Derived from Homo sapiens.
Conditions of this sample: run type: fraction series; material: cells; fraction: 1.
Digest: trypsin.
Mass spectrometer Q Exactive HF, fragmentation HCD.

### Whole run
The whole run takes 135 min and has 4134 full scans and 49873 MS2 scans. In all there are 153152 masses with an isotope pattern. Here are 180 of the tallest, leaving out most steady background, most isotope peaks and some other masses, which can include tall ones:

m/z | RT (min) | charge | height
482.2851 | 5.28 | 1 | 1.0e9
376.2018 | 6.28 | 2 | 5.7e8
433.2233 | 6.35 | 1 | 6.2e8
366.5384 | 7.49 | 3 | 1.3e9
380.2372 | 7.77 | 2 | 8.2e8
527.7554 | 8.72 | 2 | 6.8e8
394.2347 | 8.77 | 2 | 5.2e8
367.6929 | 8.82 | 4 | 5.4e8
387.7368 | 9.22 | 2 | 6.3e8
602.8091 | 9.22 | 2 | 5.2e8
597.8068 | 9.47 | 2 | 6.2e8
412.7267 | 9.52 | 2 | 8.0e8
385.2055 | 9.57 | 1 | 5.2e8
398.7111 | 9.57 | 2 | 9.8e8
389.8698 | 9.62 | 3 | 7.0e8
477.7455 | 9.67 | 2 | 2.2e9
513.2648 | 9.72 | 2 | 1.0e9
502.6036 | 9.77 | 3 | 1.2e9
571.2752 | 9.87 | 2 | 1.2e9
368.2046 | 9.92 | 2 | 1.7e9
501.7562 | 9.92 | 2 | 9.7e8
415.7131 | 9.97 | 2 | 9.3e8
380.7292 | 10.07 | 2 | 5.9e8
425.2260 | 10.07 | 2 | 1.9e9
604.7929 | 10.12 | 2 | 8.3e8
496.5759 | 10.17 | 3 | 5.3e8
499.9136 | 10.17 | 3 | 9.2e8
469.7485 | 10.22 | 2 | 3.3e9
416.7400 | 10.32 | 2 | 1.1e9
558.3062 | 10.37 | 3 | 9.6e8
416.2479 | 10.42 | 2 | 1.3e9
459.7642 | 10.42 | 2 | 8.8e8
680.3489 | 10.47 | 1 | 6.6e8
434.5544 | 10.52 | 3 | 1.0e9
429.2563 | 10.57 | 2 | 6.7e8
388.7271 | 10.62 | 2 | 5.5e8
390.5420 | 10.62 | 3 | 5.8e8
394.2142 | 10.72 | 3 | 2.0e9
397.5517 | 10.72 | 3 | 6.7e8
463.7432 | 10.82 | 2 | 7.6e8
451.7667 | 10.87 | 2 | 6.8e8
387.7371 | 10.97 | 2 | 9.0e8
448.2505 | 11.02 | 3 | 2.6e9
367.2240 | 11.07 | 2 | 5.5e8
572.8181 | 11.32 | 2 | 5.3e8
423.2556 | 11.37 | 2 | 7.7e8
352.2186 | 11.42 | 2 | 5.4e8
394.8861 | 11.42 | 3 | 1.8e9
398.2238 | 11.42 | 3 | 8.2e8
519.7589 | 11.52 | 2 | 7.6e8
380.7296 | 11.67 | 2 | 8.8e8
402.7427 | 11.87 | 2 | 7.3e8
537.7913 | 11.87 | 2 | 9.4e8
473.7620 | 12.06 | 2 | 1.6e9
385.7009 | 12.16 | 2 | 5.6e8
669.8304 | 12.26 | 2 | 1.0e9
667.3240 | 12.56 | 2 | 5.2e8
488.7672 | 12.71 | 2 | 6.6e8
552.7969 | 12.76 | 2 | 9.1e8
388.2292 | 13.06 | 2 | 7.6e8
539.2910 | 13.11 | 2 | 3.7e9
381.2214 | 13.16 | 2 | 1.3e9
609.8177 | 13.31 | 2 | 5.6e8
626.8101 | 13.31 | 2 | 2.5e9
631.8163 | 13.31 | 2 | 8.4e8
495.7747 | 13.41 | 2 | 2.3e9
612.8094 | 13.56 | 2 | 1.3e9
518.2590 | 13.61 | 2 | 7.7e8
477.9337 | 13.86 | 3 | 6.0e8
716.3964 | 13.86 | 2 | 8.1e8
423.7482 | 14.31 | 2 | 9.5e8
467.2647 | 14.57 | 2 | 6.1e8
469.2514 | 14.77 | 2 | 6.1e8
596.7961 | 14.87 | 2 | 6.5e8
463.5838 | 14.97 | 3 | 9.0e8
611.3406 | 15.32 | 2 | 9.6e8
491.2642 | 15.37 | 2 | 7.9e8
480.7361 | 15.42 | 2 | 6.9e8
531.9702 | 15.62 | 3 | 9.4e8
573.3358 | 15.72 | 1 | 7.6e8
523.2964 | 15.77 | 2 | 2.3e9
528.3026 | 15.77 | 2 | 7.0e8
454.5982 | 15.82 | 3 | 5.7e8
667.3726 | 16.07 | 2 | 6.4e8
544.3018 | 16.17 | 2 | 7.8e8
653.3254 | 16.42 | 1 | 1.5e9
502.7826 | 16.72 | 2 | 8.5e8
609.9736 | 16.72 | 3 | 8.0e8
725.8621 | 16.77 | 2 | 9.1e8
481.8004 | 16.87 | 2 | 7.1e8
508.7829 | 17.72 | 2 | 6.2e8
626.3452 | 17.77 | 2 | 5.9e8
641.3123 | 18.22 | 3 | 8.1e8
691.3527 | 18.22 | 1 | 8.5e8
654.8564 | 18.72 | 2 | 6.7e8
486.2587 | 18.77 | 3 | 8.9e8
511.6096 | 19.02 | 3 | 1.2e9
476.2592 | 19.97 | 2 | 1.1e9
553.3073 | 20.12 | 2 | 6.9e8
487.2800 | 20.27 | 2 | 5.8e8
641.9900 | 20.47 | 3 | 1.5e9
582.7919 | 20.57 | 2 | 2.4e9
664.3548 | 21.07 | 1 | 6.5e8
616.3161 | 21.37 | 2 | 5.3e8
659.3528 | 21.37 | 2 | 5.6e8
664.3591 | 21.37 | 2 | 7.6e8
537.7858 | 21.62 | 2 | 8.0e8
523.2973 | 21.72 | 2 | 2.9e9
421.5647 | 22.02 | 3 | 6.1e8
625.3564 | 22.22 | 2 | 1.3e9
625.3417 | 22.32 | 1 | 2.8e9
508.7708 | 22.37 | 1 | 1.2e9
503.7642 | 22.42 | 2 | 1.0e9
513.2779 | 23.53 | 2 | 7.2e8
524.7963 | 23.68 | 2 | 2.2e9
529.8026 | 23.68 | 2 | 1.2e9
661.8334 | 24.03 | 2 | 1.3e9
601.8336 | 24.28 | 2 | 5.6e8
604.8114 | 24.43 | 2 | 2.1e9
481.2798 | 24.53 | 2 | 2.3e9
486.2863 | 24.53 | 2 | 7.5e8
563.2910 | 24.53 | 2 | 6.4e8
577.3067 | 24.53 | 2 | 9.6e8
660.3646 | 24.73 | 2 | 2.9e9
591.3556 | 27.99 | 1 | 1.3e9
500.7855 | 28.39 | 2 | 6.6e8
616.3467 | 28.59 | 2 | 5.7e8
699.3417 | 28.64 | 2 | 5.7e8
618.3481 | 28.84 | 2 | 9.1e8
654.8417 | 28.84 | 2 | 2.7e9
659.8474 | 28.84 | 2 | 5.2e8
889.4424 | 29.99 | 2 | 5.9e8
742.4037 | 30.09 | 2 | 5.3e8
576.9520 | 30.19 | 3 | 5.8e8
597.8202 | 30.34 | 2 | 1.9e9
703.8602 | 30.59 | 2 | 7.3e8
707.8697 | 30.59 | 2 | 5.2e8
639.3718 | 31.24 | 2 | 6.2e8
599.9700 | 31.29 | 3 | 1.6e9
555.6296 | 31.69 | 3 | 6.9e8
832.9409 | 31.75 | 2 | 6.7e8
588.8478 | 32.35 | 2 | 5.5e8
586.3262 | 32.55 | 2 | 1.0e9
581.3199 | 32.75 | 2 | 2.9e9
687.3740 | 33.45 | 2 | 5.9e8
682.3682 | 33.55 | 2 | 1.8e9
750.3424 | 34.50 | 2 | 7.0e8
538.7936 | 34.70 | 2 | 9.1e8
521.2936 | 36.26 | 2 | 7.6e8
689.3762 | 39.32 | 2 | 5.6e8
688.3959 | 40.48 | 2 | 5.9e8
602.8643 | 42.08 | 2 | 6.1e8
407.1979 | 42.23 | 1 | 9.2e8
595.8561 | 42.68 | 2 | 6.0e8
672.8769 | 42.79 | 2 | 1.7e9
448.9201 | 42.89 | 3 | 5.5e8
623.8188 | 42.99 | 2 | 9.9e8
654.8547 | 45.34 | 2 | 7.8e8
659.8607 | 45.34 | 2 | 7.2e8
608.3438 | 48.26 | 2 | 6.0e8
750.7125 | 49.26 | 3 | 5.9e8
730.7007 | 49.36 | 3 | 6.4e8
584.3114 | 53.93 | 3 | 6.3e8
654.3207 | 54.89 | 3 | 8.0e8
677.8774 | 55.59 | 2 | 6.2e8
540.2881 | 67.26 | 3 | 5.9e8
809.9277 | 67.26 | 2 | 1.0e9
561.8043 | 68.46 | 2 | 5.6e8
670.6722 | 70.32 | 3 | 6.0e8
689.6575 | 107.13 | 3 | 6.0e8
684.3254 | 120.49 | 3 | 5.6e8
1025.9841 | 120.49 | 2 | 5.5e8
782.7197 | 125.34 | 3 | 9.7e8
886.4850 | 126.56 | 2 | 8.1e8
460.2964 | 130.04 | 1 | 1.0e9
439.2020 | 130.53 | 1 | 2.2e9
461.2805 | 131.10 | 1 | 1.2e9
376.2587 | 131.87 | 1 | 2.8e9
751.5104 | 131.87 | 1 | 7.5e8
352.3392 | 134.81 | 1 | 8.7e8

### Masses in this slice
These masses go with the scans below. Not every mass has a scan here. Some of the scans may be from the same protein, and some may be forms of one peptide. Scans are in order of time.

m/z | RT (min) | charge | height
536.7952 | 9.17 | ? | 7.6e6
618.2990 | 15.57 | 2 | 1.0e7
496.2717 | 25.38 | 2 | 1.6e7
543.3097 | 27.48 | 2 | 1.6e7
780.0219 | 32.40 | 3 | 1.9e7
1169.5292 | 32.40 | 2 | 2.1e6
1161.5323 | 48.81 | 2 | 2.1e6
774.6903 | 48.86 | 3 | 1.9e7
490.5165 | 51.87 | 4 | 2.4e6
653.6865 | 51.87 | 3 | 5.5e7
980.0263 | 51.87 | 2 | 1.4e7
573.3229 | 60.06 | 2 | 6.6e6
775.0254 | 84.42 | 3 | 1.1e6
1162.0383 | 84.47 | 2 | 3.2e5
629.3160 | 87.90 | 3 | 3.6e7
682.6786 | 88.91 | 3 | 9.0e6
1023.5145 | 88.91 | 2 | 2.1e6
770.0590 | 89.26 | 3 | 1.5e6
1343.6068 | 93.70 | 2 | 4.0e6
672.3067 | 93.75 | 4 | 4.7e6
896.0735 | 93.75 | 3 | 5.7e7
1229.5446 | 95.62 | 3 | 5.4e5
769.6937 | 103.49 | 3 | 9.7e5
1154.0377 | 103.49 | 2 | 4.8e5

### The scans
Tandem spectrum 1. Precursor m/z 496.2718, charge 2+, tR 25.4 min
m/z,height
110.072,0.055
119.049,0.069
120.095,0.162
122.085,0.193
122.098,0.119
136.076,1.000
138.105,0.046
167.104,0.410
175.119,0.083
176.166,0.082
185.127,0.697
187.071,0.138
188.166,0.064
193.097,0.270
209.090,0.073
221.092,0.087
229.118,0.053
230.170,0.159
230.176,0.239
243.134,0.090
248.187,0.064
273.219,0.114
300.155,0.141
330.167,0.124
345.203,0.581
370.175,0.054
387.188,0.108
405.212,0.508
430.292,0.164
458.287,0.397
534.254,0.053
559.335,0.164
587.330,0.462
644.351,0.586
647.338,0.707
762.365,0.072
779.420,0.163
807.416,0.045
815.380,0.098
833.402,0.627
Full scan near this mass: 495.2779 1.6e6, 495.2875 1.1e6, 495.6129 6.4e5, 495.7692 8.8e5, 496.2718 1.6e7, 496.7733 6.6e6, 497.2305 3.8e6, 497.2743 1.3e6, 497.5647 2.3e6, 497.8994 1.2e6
Marked peaks: none
Peptide candidates: unidentified

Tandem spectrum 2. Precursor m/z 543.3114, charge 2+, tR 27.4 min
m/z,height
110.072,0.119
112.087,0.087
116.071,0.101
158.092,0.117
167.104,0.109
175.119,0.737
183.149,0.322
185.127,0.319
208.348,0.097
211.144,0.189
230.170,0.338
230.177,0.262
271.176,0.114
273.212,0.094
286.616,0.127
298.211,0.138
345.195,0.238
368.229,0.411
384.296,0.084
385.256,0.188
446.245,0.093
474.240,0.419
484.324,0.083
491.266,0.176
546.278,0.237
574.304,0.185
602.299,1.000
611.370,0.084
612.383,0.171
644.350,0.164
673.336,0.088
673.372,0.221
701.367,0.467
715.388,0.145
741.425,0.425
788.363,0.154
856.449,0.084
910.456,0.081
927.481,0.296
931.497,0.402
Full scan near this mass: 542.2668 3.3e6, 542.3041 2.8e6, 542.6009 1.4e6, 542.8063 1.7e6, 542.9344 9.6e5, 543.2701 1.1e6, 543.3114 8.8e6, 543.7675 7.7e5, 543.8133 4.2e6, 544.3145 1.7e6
Marked peaks:
175.119: y1
385.256: y3
484.324: y4
612.383: y5
741.425: y6
345.195: b1
474.240: b2
602.299: b3
701.367: b4
158.092: y1-NH3
271.176: y2-NH3
368.229: y3-NH3
446.245: a2
574.304: a3
673.372: a4
183.149: int. PI-CO
211.144: int. PI
112.087: imm. R-NH3
230.170: whole tag
Peptide candidates:
1. (+229.16)-DEQVPIR: 99%

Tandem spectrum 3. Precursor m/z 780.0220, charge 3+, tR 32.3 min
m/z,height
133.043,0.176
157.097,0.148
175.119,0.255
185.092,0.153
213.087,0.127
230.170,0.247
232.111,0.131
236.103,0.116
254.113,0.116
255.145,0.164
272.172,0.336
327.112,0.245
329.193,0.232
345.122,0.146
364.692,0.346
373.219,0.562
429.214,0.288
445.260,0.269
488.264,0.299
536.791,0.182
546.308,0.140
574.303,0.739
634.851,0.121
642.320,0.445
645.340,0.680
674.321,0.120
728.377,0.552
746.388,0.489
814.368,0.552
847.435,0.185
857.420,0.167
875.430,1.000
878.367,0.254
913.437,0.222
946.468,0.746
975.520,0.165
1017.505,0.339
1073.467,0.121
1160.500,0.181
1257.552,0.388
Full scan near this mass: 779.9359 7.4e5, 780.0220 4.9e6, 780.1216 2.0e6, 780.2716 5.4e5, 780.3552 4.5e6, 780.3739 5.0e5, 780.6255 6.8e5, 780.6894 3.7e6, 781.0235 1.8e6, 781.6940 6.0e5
Marked peaks:
175.119: y1
272.172: y2
373.219: y3
878.367: y8
445.260: b2
574.303: b3
645.340: b4
746.388: b5
875.430: b6
946.468: b7
1017.505: b8
255.145: y2-NH3
642.320: y6-CH4SO
814.368: y8-CH4SO
913.437: y9-CH4SO
1073.467: y10-CH4SO
1160.500: y11-CH4SO
1257.552: y12-CH4SO
728.377: b5-H2O
857.420: b6-H2O
546.308: a3
847.435: a6
157.097: int. VG
185.092: int. PS
327.112: int. PSC(+57.02)-H2O
345.122: int. PSC(+57.02)
133.043: imm. C(cam)
230.170: whole tag
Peptide candidates:
1. (+229.16)-SQEATEAAPSC(+57.02)VGDM(+15.99)ADTPR: 99%

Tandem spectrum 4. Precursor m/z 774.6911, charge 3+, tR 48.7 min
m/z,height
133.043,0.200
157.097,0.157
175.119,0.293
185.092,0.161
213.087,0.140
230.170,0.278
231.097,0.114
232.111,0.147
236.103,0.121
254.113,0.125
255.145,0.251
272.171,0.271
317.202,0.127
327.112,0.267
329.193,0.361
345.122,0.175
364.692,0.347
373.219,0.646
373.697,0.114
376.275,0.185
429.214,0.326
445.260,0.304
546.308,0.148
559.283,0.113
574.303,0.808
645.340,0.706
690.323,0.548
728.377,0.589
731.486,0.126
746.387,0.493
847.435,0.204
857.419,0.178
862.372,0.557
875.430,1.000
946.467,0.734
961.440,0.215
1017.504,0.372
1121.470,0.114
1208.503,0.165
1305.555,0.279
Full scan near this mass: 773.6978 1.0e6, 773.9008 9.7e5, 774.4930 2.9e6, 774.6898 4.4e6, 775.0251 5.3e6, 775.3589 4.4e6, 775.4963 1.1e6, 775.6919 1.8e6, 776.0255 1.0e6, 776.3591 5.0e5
Relative to scan 3, this peptide measures about 15.99 Da lighter. Recurring here: that scan's b4, b5, b6, b7, b8, y1, y2 and y3. Moved by the same mass: that scan's y8 to 862.372.
Marked peaks:
175.119: y1
272.171: y2
373.219: y3
559.283: y5
690.323: y6
862.372: y8
961.440: y9
1121.470: y10
1208.503: y11
1305.555: y12
317.202: b1
445.260: b2
574.303: b3
645.340: b4
746.387: b5
875.430: b6
946.467: b7
1017.504: b8
255.145: y2-NH3
728.377: b5-H2O
857.419: b6-H2O
546.308: a3
847.435: a6
157.097: int. VG
185.092: int. PS
213.087: int. TE-H2O
231.097: int. TE
327.112: int. PSC(+57.02)-H2O
345.122: int. PSC(+57.02)
133.043: imm. C(cam)
230.170: whole tag
Peptide candidates:
1. (+229.16)-SQEATEAAPSC(+57.02)VGDMADTPR: 99%

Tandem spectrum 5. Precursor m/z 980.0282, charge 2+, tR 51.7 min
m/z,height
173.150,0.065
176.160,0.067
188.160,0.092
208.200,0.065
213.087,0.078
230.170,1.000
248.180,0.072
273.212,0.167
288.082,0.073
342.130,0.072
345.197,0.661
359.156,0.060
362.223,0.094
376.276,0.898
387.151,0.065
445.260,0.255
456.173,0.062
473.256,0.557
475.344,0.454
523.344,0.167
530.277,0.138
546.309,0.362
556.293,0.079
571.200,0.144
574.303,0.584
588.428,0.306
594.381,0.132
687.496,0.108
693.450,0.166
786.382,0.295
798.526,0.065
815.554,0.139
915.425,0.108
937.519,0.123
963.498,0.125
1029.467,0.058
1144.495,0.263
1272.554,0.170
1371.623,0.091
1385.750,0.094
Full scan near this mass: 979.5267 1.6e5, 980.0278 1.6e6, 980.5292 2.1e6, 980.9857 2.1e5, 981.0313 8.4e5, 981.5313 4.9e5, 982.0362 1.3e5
Marked peaks:
376.276: y1
475.344: y2
588.428: y3
687.496: y4
815.554: y5
1385.750: y10
345.197: b1
473.256: b2
574.303: b3
786.382: b5
915.425: b6
1029.467: b7
1144.495: b8
1272.554: b9
1371.623: b10
798.526: y5-NH3
556.293: b3-H2O
445.260: a2
546.309: a3
213.087: int. PD
342.130: int. PDE
456.173: int. PDEN
571.200: int. PDEND
230.170: whole tag
Peptide candidates:
1. (+229.16)-DQTPDENDQVIVK(+229.16): 99%

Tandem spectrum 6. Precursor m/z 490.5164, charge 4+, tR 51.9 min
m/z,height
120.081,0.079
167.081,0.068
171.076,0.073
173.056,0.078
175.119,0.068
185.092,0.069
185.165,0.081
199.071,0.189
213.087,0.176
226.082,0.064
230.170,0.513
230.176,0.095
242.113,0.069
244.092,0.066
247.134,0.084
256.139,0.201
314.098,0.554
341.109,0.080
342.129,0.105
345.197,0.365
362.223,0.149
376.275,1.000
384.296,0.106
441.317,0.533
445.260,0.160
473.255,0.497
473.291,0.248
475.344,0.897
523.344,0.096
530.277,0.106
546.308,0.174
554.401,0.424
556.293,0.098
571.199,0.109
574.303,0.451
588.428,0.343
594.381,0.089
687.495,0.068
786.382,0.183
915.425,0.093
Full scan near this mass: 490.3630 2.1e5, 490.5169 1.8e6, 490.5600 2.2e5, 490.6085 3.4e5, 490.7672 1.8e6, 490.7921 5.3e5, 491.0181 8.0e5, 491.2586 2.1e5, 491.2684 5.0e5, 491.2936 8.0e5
The same neutral mass as scan 5, at another charge and at about the same time. Shared peaks include that scan's b2, b3, b5, b6, y1, y2, y3 and y4.
Marked peaks:
376.275: y1
475.344: y2
588.428: y3
687.495: y4
345.197: b1
473.255: b2
574.303: b3
786.382: b5
915.425: b6
556.293: b3-H2O
445.260: a2
546.308: a3
185.092: int. PD-CO
213.087: int. PD
226.082: int. EN-H2O
244.092: int. EN
342.129: int. PDE
571.199: int. PDEND
230.170: whole tag
Peptide candidates:
1. (+229.16)-DQTPDENDQVIVK(+229.16): 99%

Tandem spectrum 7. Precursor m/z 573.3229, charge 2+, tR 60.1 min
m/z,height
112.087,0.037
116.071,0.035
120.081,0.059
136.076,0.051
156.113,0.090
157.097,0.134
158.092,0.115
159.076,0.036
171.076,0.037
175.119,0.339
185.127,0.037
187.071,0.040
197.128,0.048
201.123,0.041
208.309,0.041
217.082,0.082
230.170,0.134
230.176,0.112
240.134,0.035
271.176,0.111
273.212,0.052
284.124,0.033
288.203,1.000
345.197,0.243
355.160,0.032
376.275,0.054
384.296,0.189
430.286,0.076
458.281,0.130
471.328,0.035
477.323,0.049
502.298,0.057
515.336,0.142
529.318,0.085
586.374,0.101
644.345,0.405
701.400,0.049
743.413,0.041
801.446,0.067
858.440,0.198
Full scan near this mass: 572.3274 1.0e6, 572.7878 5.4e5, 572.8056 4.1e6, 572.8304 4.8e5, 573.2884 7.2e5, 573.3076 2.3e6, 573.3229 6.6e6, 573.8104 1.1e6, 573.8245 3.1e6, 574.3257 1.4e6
Marked peaks:
175.119: y1
288.203: y2
502.298: y4
801.446: y7
345.197: b1
458.281: b2
529.318: b3
644.345: b4
743.413: b5
858.440: b6
158.092: y1-NH3
271.176: y2-NH3
430.286: a2
159.076: int. AD-CO
185.127: int. LA
187.071: int. AD
112.087: imm. R-NH3
230.170: whole tag
Peptide candidates:
1. (+229.16)-DLADVDLR: 99%

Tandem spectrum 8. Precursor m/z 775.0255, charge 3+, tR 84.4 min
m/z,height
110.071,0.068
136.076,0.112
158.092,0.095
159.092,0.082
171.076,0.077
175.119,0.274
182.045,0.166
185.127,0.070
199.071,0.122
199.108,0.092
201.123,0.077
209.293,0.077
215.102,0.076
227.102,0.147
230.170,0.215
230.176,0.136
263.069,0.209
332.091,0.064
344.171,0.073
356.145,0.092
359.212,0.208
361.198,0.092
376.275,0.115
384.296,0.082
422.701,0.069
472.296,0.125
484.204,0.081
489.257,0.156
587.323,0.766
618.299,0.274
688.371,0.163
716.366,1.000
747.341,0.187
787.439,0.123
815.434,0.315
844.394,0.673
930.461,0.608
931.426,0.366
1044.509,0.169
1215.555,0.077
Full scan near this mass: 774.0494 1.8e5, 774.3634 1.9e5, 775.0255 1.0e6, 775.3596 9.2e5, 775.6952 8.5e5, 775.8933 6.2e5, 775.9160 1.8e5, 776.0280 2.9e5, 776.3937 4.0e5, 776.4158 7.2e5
Marked peaks:
175.119: y1
361.198: y2
489.257: y3
618.299: y4
747.341: y5
844.394: y6
422.701: y6^2
931.426: y7
1044.509: y8
359.212: b1
472.296: b2
587.323: b3
716.366: b4
815.434: b5
930.461: b6
158.092: y1-NH3
344.171: y2-NH3
1215.555: b9-CH4SO
688.371: a4
787.439: a5
199.108: int. PE-CO
201.123: int. LS
215.102: int. VD
227.102: int. PE
263.069: int. DM(+15.99)
356.145: int. PEE
484.204: int. PEEQ
159.092: imm. W
230.170: whole tag
Peptide candidates:
1. (+229.16)-ELDEVDM(+15.99)SDLSPEEQWR: 99%

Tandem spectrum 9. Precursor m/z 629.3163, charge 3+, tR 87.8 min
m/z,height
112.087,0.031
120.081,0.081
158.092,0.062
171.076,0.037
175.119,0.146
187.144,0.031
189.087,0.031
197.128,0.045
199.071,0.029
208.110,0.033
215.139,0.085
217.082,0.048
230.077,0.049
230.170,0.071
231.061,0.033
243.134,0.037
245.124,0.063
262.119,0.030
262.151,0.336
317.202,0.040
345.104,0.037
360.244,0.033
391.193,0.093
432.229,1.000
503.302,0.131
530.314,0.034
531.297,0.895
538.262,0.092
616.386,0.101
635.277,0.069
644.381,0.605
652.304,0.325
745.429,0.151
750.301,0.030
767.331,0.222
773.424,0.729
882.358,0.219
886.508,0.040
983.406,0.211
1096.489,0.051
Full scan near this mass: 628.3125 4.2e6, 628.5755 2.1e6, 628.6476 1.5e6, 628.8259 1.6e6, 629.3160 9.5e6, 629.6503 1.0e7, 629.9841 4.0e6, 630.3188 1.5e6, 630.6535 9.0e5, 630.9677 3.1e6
Marked peaks: none
Peptide candidates: no confident match

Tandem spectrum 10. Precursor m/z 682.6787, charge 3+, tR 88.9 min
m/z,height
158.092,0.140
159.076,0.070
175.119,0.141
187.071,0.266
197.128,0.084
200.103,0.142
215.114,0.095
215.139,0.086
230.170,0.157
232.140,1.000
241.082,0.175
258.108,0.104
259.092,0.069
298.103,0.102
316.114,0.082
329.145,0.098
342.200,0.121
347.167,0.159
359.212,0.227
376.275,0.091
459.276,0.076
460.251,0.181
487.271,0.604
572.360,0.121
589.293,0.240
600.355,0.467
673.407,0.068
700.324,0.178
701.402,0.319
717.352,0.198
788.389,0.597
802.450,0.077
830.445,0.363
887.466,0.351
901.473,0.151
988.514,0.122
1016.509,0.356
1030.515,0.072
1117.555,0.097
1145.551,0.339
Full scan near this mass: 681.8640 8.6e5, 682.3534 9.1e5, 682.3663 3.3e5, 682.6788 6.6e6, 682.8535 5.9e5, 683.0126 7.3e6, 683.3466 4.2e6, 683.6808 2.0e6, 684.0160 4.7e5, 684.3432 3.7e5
Marked peaks:
175.119: y1
232.140: y2
347.167: y3
460.251: y4
589.293: y5
717.352: y6
788.389: y7
901.473: y8
1030.515: y9
359.212: b1
487.271: b2
600.355: b3
701.402: b4
830.445: b5
887.466: b6
1016.509: b7
1145.551: b8
158.092: y1-NH3
215.114: y2-NH3
700.324: y6-NH3
459.276: a2
572.360: a3
673.407: a4
802.450: a5
988.514: a7
1117.555: a8
159.076: int. EG-CO
187.071: int. EG
197.128: int. LT-H2O
200.103: int. AQ
215.139: int. LT
241.082: int. EE-H2O
258.108: int. QE
259.092: int. EE
298.103: int. EGE-H2O
316.114: int. EGE
329.145: int. AQE
230.170: whole tag
Peptide candidates:
1. (+229.16)-EQLTEGEEIAQEIDGR: 99%

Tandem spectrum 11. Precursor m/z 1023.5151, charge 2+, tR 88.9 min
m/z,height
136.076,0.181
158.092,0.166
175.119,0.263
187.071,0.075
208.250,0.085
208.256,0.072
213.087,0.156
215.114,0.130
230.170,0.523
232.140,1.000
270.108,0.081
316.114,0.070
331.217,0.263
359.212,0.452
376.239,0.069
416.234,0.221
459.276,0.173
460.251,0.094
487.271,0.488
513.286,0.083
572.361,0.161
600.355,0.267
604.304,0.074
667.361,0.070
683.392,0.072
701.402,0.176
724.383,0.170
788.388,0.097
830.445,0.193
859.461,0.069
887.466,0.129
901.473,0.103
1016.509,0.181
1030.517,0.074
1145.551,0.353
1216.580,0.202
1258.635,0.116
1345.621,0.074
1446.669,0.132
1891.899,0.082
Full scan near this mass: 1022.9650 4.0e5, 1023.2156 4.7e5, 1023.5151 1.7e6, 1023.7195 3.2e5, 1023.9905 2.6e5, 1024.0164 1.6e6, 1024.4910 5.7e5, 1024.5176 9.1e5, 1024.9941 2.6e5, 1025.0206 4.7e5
The same neutral mass as scan 10, at another charge and at about the same time. Shared peaks include scan 10's b7, b8, y1, y2, y4, y7, y8 and y9.
Marked peaks:
175.119: y1
232.140: y2
460.251: y4
788.388: y7
901.473: y8
1030.517: y9
1216.580: y11
1345.621: y12
1446.669: y13
359.212: b1
487.271: b2
600.355: b3
701.402: b4
830.445: b5
887.466: b6
1016.509: b7
1145.551: b8
1258.635: b9
158.092: y1-NH3
215.114: y2-NH3
683.392: b4-H2O
331.217: a1
459.276: a2
572.361: a3
187.071: int. EG
316.114: int. EGE
230.170: whole tag
Peptide candidates:
1. (+229.16)-EQLTEGEEIAQEIDGR: 99%

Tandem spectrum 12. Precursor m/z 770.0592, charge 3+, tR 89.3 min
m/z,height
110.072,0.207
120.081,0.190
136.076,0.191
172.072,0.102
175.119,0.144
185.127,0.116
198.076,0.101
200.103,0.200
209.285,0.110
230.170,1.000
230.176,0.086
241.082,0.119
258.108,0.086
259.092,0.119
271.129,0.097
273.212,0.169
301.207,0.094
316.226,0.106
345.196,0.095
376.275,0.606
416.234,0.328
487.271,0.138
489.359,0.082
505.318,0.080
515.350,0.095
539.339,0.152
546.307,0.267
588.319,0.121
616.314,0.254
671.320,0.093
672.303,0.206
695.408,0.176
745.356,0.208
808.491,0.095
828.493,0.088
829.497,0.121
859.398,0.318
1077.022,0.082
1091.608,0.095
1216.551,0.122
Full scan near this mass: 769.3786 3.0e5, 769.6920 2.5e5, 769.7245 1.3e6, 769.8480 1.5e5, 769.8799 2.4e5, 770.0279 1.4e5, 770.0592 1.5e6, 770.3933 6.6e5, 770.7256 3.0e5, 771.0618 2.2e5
Marked peaks:
376.275: y1
316.226: y3^2
1091.608: y7
546.307: y7^2
301.207: b1
416.234: b2
487.271: b3
616.314: b4
745.356: b5
859.398: b6
1216.551: b9
515.350: y2-NH3
273.212: a1
588.319: a4
230.170: whole tag
Peptide candidates:
1. (+229.16)-ADAEENLEDAMEEVRK(+229.16) via the M+1 peak: 99%

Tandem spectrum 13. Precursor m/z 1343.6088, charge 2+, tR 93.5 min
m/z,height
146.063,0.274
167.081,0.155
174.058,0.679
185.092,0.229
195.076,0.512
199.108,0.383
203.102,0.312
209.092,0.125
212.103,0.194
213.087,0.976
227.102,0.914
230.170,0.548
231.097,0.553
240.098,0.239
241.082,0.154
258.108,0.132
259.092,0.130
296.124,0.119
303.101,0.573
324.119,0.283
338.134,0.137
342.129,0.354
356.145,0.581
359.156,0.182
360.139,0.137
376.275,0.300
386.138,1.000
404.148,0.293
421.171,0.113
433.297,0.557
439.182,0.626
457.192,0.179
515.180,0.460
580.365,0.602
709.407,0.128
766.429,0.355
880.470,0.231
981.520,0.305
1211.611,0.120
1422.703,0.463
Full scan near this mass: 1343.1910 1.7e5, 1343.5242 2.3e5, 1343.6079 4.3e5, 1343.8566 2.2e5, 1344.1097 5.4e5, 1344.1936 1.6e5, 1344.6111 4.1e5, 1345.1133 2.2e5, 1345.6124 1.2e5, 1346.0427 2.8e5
Marked peaks:
376.275: y1
433.297: y2
580.365: y3
709.407: y4
766.429: y5
880.470: y6
981.520: y7
1211.611: y9
1422.703: y11
174.058: b1
303.101: b2
404.148: b3
386.138: b3-H2O
515.180: b4-H2O
146.063: a1
199.108: int. PE-CO
203.102: int. ET-CO
209.092: int. PE-H2O
212.103: int. PN
213.087: int. ET-H2O
227.102: int. PE
231.097: int. ET
240.098: int. EQ-H2O
241.082: int. EE-H2O
258.108: int. EQ
259.092: int. EE
338.134: int. PEE-H2O
342.129: int. ETE-H2O
356.145: int. PEE
359.156: int. TEQ
360.139: int. ETE
457.192: int. PEET
230.170: whole tag
Peptide candidates:
1. (+42.01)-METEQPEETFPNTETNGEFGK(+229.16): 99%

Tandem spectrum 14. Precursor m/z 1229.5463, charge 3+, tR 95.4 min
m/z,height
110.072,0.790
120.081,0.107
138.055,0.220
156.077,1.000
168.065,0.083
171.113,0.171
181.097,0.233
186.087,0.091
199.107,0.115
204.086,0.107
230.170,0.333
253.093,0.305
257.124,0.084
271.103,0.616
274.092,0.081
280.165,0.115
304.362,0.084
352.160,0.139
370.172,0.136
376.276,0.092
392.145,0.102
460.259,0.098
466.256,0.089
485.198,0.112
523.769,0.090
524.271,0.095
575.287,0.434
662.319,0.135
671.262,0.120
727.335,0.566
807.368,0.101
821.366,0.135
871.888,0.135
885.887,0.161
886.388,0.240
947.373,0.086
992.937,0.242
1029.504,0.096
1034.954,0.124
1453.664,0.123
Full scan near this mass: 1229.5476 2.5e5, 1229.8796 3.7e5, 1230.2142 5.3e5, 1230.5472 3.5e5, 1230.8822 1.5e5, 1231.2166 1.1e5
Marked peaks:
156.077: y1
271.103: y2
370.172: y3
485.198: y4
671.262: y6
947.373: y8
460.259: b2
575.287: b3
662.319: b4
466.256: b6^2
523.769: b7^2
1453.664: b10
727.335: b10^2
821.366: b12^2
885.887: b13^2
992.937: b15^2
253.093: y2-H2O
352.160: y3-H2O
1029.504: b7-NH3
1034.954: b16-NH3^2
171.113: int. VA
181.097: int. TP-H2O
186.087: int. GQ
199.107: int. TP
257.124: int. AGQ
392.145: int. FED
110.072: imm. H
120.081: imm. F
230.170: whole tag
524.271: b7^2 13C
886.388: b13^2 13C
Peptide candidates:
1. (+229.16)-TEDSIRDYEDGMEVDTTPTVAGQFEDADVDH: 99%

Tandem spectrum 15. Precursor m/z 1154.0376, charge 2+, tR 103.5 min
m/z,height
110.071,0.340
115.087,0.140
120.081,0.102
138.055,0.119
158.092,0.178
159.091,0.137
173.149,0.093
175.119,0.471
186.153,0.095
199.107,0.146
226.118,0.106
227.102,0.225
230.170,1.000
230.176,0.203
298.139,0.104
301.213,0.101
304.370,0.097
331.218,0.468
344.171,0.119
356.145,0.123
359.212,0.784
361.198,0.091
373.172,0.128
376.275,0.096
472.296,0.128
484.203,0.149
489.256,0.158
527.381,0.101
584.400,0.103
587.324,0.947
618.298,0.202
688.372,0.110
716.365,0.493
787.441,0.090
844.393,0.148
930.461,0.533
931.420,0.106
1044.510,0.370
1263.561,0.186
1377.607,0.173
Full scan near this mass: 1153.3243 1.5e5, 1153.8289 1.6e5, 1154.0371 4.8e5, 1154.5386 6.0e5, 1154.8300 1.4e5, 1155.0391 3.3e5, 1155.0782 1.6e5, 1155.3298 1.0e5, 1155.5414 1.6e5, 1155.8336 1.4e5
Compared with scan 8, this peptide measures about 15.99 Da lighter. The peaks in common include that scan's b6, y1, y2, y3, y4, y6, y7 and y8.
Marked peaks:
175.119: y1
361.198: y2
489.256: y3
618.298: y4
844.393: y6
931.420: y7
1044.510: y8
1377.607: y11
359.212: b1
472.296: b2
587.324: b3
716.365: b4
930.461: b6
1263.561: b9
158.092: y1-NH3
344.171: y2-NH3
331.218: a1
688.372: a4
199.107: int. PE-CO
227.102: int. PE
356.145: int. PEE
484.203: int. PEEQ
159.091: imm. W
230.170: whole tag
Peptide candidates:
1. (+229.16)-ELDEVDMSDLSPEEQWR: 99%

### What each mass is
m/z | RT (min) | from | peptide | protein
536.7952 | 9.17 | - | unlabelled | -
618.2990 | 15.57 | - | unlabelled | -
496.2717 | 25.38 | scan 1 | unlabelled | -
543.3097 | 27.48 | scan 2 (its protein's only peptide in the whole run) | (+229.16)-DEQVPIR | SLC52A2 (rests on one peptide)
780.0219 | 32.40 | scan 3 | (+229.16)-SQEATEAAPSC(+57.02)VGDM(+15.99)ADTPR | SEPTIN9
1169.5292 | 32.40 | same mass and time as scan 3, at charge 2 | (+229.16)-SQEATEAAPSC(+57.02)VGDM(+15.99)ADTPR | SEPTIN9
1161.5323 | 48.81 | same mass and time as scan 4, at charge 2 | (+229.16)-SQEATEAAPSC(+57.02)VGDMADTPR | SEPTIN9
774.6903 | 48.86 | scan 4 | (+229.16)-SQEATEAAPSC(+57.02)VGDMADTPR | SEPTIN9
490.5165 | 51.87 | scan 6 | (+229.16)-DQTPDENDQVIVK(+229.16) | IGF2BP1
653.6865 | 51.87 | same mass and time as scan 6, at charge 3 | (+229.16)-DQTPDENDQVIVK(+229.16) | IGF2BP1
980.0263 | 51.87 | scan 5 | (+229.16)-DQTPDENDQVIVK(+229.16) | IGF2BP1
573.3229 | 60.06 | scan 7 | (+229.16)-DLADVDLR | ARHGAP35
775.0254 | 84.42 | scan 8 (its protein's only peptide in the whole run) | (+229.16)-ELDEVDM(+15.99)SDLSPEEQWR | RNF121 (rests on one peptide)
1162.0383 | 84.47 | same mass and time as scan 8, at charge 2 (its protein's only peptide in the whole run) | (+229.16)-ELDEVDM(+15.99)SDLSPEEQWR | RNF121 (rests on one peptide)
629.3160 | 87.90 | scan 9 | unlabelled | -
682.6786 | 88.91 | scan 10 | (+229.16)-EQLTEGEEIAQEIDGR | ARHGAP35
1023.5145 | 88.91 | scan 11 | (+229.16)-EQLTEGEEIAQEIDGR | ARHGAP35
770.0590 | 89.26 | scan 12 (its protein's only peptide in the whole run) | (+229.16)-ADAEENLEDAMEEVRK(+229.16) via the M+1 peak | LMBRD2 (rests on one peptide)
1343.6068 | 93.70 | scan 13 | (+42.01)-METEQPEETFPNTETNGEFGK(+229.16) | HNRNPK
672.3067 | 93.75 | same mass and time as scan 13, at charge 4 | (+42.01)-METEQPEETFPNTETNGEFGK(+229.16) | HNRNPK
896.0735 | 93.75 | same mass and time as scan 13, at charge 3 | (+42.01)-METEQPEETFPNTETNGEFGK(+229.16) | HNRNPK
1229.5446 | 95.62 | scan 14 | (+229.16)-TEDSIRDYEDGMEVDTTPTVAGQFEDADVDH | CLNS1A
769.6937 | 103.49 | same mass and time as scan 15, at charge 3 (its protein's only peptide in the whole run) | (+229.16)-ELDEVDMSDLSPEEQWR | RNF121 (rests on one peptide)
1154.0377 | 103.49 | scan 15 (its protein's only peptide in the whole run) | (+229.16)-ELDEVDMSDLSPEEQWR | RNF121 (rests on one peptide)

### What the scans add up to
- Scans 7, 10 and 11: 2 peptides of Rho GTPase-activating protein 35 (ARHGAP35, Q9NRY4). These scans cover residues 776-783 and 903-918 of its 1499 residues.